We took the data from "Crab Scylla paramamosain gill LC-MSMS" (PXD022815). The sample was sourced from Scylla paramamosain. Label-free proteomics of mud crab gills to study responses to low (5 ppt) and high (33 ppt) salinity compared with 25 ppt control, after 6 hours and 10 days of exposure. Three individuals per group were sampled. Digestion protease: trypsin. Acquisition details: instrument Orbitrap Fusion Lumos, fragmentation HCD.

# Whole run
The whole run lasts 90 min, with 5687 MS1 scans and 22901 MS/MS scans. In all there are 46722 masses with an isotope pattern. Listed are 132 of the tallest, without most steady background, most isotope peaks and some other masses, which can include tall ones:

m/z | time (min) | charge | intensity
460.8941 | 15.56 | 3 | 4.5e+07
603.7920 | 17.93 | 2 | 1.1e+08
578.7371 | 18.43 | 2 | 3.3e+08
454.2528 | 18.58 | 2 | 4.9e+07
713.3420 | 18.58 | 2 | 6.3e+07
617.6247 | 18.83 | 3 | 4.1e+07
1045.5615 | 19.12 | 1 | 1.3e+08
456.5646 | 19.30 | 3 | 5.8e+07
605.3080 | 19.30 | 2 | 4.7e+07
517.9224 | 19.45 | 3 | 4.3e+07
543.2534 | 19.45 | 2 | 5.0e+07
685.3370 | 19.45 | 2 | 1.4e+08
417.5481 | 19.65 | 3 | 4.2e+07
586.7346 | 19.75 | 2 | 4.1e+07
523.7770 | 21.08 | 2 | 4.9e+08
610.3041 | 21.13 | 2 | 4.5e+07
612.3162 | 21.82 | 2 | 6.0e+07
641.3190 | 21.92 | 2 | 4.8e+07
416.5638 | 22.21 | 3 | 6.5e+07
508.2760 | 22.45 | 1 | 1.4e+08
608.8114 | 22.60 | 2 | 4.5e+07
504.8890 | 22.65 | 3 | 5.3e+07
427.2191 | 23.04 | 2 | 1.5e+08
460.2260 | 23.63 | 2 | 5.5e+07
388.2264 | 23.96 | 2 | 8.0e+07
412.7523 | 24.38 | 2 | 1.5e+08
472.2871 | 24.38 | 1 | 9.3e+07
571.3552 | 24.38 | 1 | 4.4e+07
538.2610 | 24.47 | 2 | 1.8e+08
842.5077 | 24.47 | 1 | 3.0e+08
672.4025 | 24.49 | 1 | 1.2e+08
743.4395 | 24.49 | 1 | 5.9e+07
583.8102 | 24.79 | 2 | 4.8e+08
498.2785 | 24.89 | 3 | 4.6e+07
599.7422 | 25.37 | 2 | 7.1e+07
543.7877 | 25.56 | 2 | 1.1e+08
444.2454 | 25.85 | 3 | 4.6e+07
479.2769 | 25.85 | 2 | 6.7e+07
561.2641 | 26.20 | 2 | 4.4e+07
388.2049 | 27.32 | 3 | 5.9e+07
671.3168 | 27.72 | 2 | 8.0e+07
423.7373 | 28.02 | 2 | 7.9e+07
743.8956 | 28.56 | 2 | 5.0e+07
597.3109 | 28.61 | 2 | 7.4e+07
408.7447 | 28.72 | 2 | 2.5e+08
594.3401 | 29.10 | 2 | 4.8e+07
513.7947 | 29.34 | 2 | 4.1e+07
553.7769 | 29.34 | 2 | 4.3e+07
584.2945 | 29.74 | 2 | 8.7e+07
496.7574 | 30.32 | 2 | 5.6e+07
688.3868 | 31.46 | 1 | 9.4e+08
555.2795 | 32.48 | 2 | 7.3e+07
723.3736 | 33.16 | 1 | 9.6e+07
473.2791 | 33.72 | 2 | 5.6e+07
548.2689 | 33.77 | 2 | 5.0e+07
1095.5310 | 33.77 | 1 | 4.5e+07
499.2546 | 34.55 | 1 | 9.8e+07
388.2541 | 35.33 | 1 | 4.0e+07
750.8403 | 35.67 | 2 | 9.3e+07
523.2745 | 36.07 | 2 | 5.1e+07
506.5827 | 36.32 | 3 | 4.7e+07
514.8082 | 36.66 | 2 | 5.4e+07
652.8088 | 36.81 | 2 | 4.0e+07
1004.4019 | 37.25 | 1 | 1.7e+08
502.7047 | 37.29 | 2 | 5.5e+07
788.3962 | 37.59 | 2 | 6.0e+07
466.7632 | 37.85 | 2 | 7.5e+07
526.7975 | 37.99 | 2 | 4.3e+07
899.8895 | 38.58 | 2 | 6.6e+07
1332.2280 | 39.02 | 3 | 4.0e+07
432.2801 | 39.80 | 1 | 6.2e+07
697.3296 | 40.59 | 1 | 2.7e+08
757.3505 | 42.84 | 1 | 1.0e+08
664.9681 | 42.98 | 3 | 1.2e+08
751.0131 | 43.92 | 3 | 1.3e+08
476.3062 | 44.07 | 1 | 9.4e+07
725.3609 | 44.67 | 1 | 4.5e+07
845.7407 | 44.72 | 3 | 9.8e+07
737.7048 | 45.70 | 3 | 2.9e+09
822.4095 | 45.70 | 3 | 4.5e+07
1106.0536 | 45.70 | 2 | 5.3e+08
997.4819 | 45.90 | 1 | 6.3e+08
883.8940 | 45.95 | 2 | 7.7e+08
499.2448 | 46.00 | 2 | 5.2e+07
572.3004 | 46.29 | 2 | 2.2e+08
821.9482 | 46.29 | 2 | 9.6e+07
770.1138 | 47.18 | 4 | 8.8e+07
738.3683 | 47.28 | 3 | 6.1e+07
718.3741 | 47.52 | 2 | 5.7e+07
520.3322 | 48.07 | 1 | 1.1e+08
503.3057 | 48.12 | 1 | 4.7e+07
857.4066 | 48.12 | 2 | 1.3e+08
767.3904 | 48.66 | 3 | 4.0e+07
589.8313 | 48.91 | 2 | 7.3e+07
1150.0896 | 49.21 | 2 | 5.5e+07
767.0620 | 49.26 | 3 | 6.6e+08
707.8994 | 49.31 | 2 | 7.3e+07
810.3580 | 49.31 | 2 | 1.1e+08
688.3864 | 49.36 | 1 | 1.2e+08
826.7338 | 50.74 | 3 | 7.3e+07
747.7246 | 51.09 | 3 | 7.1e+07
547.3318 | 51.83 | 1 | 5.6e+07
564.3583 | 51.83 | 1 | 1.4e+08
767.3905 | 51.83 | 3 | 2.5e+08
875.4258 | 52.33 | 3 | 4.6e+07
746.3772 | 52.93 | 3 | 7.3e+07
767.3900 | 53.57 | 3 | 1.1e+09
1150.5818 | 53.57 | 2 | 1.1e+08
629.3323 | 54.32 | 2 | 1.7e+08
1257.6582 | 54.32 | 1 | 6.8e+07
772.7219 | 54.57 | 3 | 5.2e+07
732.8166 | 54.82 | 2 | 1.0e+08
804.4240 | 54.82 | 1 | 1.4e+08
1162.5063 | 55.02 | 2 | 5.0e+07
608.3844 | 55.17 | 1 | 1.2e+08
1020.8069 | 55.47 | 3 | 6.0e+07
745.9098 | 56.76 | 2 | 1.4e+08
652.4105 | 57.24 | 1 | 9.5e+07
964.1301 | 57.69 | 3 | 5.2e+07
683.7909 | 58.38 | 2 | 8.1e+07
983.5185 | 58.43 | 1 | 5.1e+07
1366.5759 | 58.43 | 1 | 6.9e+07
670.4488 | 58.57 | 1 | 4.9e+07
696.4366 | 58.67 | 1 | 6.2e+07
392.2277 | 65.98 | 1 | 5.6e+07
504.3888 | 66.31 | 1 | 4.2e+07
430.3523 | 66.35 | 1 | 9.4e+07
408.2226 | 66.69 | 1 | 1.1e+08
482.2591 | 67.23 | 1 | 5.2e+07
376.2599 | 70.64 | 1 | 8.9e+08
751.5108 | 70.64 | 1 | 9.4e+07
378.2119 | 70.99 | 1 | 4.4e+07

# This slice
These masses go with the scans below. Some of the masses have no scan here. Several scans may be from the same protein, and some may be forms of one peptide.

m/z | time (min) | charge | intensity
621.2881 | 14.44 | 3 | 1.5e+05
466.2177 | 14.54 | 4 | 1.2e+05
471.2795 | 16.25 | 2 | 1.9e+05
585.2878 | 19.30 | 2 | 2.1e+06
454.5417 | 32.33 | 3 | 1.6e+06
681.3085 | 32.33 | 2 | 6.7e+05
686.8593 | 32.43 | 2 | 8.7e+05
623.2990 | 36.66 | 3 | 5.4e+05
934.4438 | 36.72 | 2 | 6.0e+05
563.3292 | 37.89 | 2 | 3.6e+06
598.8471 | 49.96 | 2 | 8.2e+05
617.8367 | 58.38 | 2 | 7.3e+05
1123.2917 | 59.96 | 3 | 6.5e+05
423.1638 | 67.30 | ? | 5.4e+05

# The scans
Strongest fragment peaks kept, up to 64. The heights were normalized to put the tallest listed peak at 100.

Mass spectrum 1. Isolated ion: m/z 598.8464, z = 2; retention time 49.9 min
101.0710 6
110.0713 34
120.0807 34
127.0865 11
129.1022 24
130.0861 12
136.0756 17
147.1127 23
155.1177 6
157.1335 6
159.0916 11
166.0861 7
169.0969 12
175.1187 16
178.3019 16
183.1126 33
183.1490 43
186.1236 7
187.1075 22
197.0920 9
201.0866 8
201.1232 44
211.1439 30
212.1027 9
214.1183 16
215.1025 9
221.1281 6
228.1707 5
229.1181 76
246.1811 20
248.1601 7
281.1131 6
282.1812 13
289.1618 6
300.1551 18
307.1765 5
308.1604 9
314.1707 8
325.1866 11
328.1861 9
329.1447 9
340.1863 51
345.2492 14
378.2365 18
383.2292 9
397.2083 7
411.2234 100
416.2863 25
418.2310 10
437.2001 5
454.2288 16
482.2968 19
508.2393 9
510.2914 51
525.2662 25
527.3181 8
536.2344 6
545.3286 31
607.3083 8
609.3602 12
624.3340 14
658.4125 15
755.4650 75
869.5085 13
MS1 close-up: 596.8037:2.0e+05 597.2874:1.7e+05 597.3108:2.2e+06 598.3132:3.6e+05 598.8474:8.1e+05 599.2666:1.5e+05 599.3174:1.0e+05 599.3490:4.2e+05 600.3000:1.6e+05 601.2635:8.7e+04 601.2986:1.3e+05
Matched peaks:
ion	m/z
y1 +K	147.11
y2 +V	246.18
y3 +V	345.25
y4 +A	416.29
y5 +E	545.33
y6 +I	658.41
y7 +P	755.47
y7^2	378.24
y8 +N	869.51
b2 +LD	229.12
b3 +V	328.19
y1-18	129.10
y1-17	130.09
y2-18	228.17
y5-18	527.32
a2	201.12
int(EAV)	300.16
int(IEA)	314.17
int(NPI)	325.19
int(DVN)	329.14
int(PIE)	340.19
int(PIEA)	411.22
int(NPIE)	454.23
int(PIEAV)	510.29
int(PIEAVV)	609.36
Leading candidate: LDVNPIEAVVK (confidence 99%)

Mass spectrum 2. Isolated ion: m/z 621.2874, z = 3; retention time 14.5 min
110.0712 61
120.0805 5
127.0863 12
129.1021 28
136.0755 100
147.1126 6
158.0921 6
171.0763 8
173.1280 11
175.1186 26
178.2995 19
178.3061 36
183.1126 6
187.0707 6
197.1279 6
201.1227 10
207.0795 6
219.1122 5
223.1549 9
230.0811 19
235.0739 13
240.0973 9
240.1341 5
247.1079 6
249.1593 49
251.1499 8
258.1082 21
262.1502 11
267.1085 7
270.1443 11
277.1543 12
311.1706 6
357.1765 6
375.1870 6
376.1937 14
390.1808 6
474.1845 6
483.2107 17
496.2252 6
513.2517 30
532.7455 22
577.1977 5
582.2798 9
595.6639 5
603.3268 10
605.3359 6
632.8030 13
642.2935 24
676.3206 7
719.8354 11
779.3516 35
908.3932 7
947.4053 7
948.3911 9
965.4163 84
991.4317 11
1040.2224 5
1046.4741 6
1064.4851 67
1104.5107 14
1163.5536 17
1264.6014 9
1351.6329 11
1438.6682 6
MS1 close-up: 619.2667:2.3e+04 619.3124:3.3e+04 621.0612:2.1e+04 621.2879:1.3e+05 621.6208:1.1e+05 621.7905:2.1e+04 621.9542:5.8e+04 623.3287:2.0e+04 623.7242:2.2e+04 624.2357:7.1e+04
Matched peaks:
ion	m/z
y1 +R	175.12
y2 +S	262.15
y3 +N	376.19
y4 +H	513.25
y5 +E	642.29
y6 +H	779.35
y6^2	390.18
y7 +E	908.39
y8 +G	965.42
y8^2	483.21
y9 +V	1064.49
y9^2	532.75
y10 +V	1163.55
y10^2	582.28
y11 +T	1264.60
y11^2	632.80
y12 +S	1351.63
y12^2	676.32
y13 +S	1438.67
y13^2	719.84
b2 +LY	277.15
y1-17	158.09
y4-17	496.23
y8-18	947.41
y8-17	948.39
y9-18	1046.47
a2	249.16
int(TV-28)	173.13
int(TV-18)	183.11
int(GE)	187.07
int(TV)	201.12
int(M(ox)S-28)	207.08
int(M(ox)S)	235.07
int(EH)	267.11
int(SSTV)	375.19
imm(H)	110.07
imm(Y)	136.08
Leading candidate: LYM(ox)SSTVVGEHEHNSR (confidence 99%)

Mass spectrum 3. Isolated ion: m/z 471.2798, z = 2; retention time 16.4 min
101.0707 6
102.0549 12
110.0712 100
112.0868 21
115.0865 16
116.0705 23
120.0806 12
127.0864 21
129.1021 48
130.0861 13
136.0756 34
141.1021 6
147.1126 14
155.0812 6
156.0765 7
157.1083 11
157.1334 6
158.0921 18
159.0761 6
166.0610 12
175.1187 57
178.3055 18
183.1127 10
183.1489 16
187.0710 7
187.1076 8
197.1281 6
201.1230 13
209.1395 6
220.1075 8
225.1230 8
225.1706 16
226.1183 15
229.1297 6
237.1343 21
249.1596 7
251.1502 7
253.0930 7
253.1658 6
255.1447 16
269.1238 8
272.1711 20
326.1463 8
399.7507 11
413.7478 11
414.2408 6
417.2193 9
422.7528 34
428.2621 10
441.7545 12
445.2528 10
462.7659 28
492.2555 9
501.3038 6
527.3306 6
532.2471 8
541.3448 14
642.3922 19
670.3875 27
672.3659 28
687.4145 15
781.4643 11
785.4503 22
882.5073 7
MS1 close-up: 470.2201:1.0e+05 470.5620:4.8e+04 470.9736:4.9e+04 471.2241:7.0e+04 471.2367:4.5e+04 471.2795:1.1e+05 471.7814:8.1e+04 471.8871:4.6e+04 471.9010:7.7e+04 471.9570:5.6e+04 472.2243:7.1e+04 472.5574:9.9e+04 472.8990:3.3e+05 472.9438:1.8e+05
Matched peaks:
ion	m/z
y1 +P	116.07
y2 +R	272.17
y6	672.37
y7 +L	785.45
b5	541.34
b6 +E	670.39
b7^2 +R	413.75
y2-17	255.14
b2-17	253.17
a6	642.39
prec-17^2	462.77
imm(E)	102.05
imm(R-17)	112.09
Leading candidate: RLTLGERP (confidence 98%)

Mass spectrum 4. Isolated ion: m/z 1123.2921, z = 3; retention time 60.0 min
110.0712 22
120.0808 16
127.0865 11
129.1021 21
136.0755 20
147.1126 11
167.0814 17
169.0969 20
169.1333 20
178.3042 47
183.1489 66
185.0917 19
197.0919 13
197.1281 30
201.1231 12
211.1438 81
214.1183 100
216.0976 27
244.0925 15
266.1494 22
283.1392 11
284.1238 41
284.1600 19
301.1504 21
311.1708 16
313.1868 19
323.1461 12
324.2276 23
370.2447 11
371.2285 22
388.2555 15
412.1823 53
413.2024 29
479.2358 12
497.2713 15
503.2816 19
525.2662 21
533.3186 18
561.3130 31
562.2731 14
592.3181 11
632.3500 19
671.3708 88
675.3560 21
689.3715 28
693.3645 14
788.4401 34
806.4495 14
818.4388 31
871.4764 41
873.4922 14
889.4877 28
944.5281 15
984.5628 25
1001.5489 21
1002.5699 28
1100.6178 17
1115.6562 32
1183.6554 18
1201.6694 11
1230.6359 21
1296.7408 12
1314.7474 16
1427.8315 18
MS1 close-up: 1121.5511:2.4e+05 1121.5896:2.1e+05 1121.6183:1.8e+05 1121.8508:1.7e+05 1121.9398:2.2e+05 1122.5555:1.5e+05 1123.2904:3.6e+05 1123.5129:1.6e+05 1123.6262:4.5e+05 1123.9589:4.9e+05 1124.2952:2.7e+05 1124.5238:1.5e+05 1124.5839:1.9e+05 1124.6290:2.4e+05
Matched peaks:
ion	m/z
y1 +K	147.11
y3 +QL	388.26
y4 +D	503.28
y6 +PA	671.37
y7 +F	818.44
y11	1230.64
b2 +VN	214.12
b3 +V	313.19
b9	873.49
b10 +A	944.53
b11 +G	1001.55
b12 +V	1100.62
b13 +T	1201.67
b14 +I	1314.75
b15 +I	1427.83
y1-18	129.10
y3-18	370.24
y3-17	371.23
b2-17	197.09
b13-18	1183.66
b14-18	1296.74
int(PSV-18)	266.15
int(QAT-18)	283.14
int(PAD)	284.12
int(PSV)	284.16
int(QAT)	301.15
int(NVP)	311.17
int(GGHA)	323.15
int(IIP)	324.23
int(PADQ)	412.18
int(PSVE)	413.20
int(PADQL)	525.27
int(PVIGGH)	561.31
imm(H)	110.07
imm(F)	120.08
Leading candidate: VNVPVIGGHAGVTIIPLISQATPSVEFPADQLK (confidence 90%)

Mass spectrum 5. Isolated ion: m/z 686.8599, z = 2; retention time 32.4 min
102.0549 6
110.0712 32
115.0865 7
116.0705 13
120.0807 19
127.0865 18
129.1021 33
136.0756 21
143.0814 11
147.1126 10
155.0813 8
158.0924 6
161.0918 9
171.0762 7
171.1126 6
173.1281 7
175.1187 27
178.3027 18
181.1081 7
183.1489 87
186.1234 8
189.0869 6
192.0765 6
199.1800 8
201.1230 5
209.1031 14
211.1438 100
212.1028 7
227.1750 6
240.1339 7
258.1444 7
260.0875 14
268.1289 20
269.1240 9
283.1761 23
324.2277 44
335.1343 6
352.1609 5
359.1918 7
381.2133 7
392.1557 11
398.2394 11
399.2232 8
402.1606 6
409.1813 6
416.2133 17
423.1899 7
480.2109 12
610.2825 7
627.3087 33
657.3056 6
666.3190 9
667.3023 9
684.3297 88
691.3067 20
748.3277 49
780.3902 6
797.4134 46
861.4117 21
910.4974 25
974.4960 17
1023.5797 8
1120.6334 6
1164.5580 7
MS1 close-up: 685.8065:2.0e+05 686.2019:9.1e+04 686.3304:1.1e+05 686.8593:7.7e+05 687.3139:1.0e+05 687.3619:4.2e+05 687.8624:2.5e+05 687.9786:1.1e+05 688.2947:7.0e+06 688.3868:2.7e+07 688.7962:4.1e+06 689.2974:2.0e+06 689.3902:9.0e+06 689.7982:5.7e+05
Matched peaks:
ion	m/z
y1 +K	147.11
y3 +M(ox)E	423.19
y4 +G	480.21
y6 +PN	691.31
y7 +G	748.33
y8 +L	861.41
y9 +L	974.50
b2 +ST	189.09
b4 +PL	399.22
y1-18	129.10
y3-64	359.19
y4-64	416.21
y6-64	627.31
y7-64	684.33
y8-64	797.41
y9-64	910.50
y10-64	1023.58
y11-64	1120.63
b2-18	171.08
b3-18	268.13
b4-18	381.21
a2	161.09
a3	258.14
imm(E)	102.05
Leading candidate: STPLLLGPNGM(ox)EK (confidence 99%)

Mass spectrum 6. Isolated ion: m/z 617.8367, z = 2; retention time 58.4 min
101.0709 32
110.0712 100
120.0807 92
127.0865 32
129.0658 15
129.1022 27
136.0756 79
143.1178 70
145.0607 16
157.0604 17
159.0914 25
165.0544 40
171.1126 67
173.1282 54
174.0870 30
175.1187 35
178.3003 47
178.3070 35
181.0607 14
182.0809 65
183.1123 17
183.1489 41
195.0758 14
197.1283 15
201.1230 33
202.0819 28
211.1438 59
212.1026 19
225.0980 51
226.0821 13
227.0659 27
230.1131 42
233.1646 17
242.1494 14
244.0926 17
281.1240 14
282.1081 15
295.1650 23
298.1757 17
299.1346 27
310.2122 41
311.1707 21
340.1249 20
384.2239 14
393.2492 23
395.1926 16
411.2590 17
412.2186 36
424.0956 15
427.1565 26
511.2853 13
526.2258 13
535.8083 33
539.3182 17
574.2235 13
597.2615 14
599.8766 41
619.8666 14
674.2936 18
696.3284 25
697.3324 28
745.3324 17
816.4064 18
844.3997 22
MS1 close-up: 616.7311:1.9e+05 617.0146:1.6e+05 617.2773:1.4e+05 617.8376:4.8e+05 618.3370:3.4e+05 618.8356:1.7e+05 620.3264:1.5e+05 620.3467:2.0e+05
Matched peaks:
ion	m/z
y1 +Y	182.08
y2 +L	295.17
b2 +NS	202.08
b3 +P	299.13
b4 +L	412.22
b5 +V	511.29
b3-18	281.12
b3-17	282.11
b4-17	395.19
a2	174.09
a4	384.22
imm(Q)	101.07
imm(Y)	136.08
Leading candidate: NSPLVTQLSLY (confidence 99%)

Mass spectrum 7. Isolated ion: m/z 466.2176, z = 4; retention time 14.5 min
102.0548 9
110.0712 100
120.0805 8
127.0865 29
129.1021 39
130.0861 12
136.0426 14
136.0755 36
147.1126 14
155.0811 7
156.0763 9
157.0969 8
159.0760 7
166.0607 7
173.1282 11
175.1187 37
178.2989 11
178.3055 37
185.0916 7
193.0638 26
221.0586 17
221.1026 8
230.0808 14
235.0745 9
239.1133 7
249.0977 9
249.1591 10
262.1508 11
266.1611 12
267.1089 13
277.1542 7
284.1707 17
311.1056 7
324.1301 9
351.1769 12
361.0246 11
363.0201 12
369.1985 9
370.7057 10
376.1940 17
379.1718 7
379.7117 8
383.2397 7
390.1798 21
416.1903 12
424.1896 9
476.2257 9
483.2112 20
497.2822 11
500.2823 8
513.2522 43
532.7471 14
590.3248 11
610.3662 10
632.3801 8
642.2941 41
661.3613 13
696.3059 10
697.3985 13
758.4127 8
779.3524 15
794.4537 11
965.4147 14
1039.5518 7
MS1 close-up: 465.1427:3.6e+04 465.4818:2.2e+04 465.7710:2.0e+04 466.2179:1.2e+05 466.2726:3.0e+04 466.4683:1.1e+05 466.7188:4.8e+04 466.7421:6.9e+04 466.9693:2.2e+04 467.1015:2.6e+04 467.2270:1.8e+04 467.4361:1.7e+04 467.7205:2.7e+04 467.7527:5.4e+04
Same neutral mass as scan 2, in a different charge state and at about the same time. Recurring here: scan 2's y3, y4, y5, y6, y6^2, y8, y8^2 and y9^2.
Matched peaks:
ion	m/z
y1 +R	175.12
y2 +S	262.15
y3 +N	376.19
y4 +H	513.25
y5 +E	642.29
y6 +H	779.35
y6^2	390.18
y8 +GE	965.41
y8^2	483.21
y9^2 +V	532.75
b2 +LY	277.15
b3 +M(ox)	424.19
a2	249.16
int(VG-28)	129.10
int(VG)	157.10
int(M(ox)S)	235.07
int(EH-28)	239.11
int(EH-18)	249.10
int(EH)	267.11
int(YM(ox))	311.11
int(GEH)	324.13
imm(E)	102.05
imm(H)	110.07
imm(Y)	136.08
Leading candidate: LYM(ox)SSTVVGEHEHNSR (confidence 99%)

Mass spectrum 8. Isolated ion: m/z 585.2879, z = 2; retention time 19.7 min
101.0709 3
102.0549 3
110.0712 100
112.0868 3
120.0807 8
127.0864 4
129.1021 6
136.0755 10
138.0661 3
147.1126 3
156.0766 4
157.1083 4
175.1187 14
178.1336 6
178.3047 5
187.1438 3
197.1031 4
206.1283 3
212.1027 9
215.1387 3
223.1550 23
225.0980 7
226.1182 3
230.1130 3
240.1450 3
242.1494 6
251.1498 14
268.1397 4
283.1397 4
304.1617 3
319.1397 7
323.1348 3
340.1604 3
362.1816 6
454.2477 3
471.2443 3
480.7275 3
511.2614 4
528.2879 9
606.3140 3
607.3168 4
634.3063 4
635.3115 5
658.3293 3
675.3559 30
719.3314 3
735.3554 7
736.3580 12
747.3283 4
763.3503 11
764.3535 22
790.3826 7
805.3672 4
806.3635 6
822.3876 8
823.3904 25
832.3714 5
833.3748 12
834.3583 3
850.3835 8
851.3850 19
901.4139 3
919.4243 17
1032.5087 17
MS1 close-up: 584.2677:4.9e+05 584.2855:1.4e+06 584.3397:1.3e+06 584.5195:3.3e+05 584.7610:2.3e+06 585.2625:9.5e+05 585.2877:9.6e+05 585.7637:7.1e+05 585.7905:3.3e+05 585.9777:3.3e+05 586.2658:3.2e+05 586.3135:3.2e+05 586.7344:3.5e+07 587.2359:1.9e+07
Matched peaks:
ion	m/z
y1 +R	175.12
y5	528.29
y6 +F	675.36
y7 +D	790.38
y8 +E	919.42
y9 +L	1032.51
b2 +HL	251.15
y1-18	157.11
y5-17	511.26
y6-17	658.33
y8-18	901.41
b3-18	362.18
a2	223.16
int(PN)	212.10
int(PNA)	283.14
imm(E)	102.05
imm(H)	110.07
imm(R-17)	112.09
imm(F)	120.08
Leading candidate: HLEDFPNAAR (confidence 99%)

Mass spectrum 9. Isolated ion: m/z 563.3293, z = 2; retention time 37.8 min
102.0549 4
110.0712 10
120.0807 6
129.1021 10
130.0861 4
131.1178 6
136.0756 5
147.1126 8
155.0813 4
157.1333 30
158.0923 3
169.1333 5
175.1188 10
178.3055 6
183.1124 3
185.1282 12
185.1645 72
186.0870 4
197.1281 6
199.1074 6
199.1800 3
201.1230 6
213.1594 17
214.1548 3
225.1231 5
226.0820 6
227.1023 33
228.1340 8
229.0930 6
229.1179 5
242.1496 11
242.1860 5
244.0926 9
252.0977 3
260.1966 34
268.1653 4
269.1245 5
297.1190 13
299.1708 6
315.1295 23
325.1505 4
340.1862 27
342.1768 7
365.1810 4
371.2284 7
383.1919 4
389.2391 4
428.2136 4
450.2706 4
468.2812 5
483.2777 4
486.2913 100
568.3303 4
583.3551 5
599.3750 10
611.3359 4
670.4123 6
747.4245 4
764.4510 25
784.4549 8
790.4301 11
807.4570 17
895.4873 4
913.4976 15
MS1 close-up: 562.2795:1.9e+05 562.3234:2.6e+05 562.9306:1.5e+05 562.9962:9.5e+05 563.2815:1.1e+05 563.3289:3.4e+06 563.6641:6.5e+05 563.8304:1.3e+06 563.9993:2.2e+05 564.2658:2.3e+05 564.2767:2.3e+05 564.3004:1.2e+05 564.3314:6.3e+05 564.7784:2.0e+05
Matched peaks:
ion	m/z
y1 +K	147.11
y2 +L	260.20
y3 +E	389.24
y4 +P	486.29
y5 +L	599.38
y6 +A	670.41
y7 +N	784.45
y8 +E	913.50
b2 +LV	213.16
y1-18	129.10
y1-17	130.09
y2-18	242.19
y3-18	371.23
y4-18	468.28
y8-18	895.49
a2	185.16
int(AL-28)	157.13
int(NA-28)	158.09
int(AL)	185.13
int(NA)	186.09
int(PE-28)	199.11
int(VE-28)	201.12
int(EN-18)	226.08
int(PE)	227.10
int(VE)	229.12
int(EN)	244.09
int(ENA-18)	297.12
int(NAL)	299.17
int(ENA)	315.13
int(LPE)	340.19
int(ENAL)	428.21
imm(E)	102.05
Leading candidate: LVENALPELK (confidence 99%)

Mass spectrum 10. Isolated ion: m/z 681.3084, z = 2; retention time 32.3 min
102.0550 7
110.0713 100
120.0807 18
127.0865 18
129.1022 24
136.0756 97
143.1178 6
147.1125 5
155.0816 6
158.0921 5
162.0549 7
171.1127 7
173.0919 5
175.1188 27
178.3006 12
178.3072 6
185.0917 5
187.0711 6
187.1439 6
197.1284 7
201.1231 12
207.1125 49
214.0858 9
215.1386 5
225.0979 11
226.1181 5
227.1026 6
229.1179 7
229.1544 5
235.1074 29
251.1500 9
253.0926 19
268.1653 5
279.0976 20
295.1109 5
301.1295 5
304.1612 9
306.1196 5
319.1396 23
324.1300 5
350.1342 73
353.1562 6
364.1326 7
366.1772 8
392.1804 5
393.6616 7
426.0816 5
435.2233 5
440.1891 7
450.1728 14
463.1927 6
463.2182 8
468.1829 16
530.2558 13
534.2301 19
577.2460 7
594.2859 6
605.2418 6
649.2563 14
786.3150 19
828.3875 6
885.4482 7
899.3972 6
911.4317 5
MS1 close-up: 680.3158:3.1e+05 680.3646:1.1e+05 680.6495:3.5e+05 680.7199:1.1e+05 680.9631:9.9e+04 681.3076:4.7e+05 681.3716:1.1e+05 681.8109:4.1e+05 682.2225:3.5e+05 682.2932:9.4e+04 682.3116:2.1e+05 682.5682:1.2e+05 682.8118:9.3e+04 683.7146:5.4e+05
Matched peaks:
ion	m/z
y2 +HY	319.14
y4 +GS	463.19
y5 +A	534.23
y6 +D	649.26
y7 +H	786.32
y7^2	393.66
y8 +L	899.40
b2 +AY	235.11
b3 +D	350.13
b4 +L	463.22
b7 +LHD	828.39
y2-18	301.13
a2	207.11
a4	435.22
int(DA)	187.07
int(DL-28)	201.12
int(SH)	225.10
int(DL)	229.12
int(LH)	251.15
int(HD)	253.09
int(YD)	279.10
int(HDA)	324.13
int(AGSH)	353.16
int(LHD)	366.18
int(YDL)	392.18
imm(H)	110.07
imm(Y)	136.08
Leading candidate: AYDLLHDAGSHY (confidence 99%)

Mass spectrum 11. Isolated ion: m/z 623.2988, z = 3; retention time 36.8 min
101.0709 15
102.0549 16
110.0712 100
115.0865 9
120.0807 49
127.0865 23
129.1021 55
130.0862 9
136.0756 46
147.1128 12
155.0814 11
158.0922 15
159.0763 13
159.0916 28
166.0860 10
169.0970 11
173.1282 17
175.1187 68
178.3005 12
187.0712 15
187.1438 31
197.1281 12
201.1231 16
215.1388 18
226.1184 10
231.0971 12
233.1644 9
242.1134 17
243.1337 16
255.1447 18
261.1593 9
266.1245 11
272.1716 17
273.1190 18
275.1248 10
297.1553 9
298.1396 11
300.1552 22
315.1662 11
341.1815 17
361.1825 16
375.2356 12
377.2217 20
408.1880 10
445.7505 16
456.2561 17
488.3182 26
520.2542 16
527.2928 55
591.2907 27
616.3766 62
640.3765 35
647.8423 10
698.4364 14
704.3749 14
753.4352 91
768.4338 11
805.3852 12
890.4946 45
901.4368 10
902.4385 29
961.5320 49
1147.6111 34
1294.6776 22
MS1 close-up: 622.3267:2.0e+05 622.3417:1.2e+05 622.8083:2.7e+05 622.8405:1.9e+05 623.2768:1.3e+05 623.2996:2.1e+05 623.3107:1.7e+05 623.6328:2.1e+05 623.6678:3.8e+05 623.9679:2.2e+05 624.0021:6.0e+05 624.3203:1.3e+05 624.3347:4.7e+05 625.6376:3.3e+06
Matched peaks:
ion	m/z
y1 +R	175.12
y2 +P	272.17
y4 +TM(ox)	520.25
y5 +A	591.29
y6 +L	704.37
b2 +TG	159.08
b3 +N	273.12
y1-17	158.09
y2-17	255.14
y4-64	456.26
y5-64	527.29
y6-64	640.38
y7-64	768.43
imm(Q)	101.07
imm(E)	102.05
imm(Y)	136.08
Leading candidate: TGNYVAATEEQLATM(ox)PR (confidence 90%)
Looks chimeric with: KGELFFWAHHQLTVR (3+, m/z 623.67): b3 315.17, y3 375.24, y4 488.32, y5 616.38, y6 753.44, y7 890.49, y8 961.53, y9 1147.61, y10 1294.68

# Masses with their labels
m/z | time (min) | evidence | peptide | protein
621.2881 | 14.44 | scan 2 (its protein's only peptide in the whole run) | LYM(ox)SSTVVGEHEHNSR | C-type lectin domain-containing protein (A0AAW0UQZ6) (rests on one peptide)
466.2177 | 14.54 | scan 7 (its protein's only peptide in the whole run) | LYM(ox)SSTVVGEHEHNSR | C-type lectin domain-containing protein (A0AAW0UQZ6) (rests on one peptide)
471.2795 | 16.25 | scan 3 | RLTLGERP | Phosphonoacetaldehyde hydrolase (A0AAW0SXM9)
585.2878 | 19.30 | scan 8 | HLEDFPNAAR | Proteasome subunit alpha type (A0AAW0V3U1)
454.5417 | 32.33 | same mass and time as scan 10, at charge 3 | AYDLLHDAGSHY | Phosphonoacetaldehyde hydrolase (A0AAW0SXM9)
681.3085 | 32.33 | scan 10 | AYDLLHDAGSHY | Phosphonoacetaldehyde hydrolase (A0AAW0SXM9)
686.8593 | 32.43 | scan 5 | STPLLLGPNGM(ox)EK | Malate dehydrogenase, mitochondrial (A0AAW0U470)
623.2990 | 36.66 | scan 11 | TGNYVAATEEQLATM(ox)PR | Phosphonoacetaldehyde hydrolase (A0AAW0SXM9)
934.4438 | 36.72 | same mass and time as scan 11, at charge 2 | TGNYVAATEEQLATM(ox)PR | Phosphonoacetaldehyde hydrolase (A0AAW0SXM9)
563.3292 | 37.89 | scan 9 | LVENALPELK | Malate dehydrogenase, mitochondrial (A0AAW0U470)
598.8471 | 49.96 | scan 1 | LDVNPIEAVVK | Phosphonoacetaldehyde hydrolase (A0AAW0SXM9)
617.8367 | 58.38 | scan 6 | NSPLVTQLSLY | Malate dehydrogenase, mitochondrial (A0AAW0U470)
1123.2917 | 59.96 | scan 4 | VNVPVIGGHAGVTIIPLISQATPSVEFPADQLK | Malate dehydrogenase, mitochondrial (A0AAW0U470)
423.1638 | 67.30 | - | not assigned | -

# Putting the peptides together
- Scans 1, 3, 10 and 11: 4 peptides of Phosphonoacetaldehyde hydrolase (O3P69_016622, A0AAW0SXM9). These scans cover residues 195-205, 229-245, 255-266 and 284-291 of its 291 residues.
- Scans 4, 5, 6 and 9: 4 peptides of Malate dehydrogenase, mitochondrial (O3P69_005965, A0AAW0U470). These scans cover residues 49-59, 194-226, 291-303 and 317-326 of its 412 residues.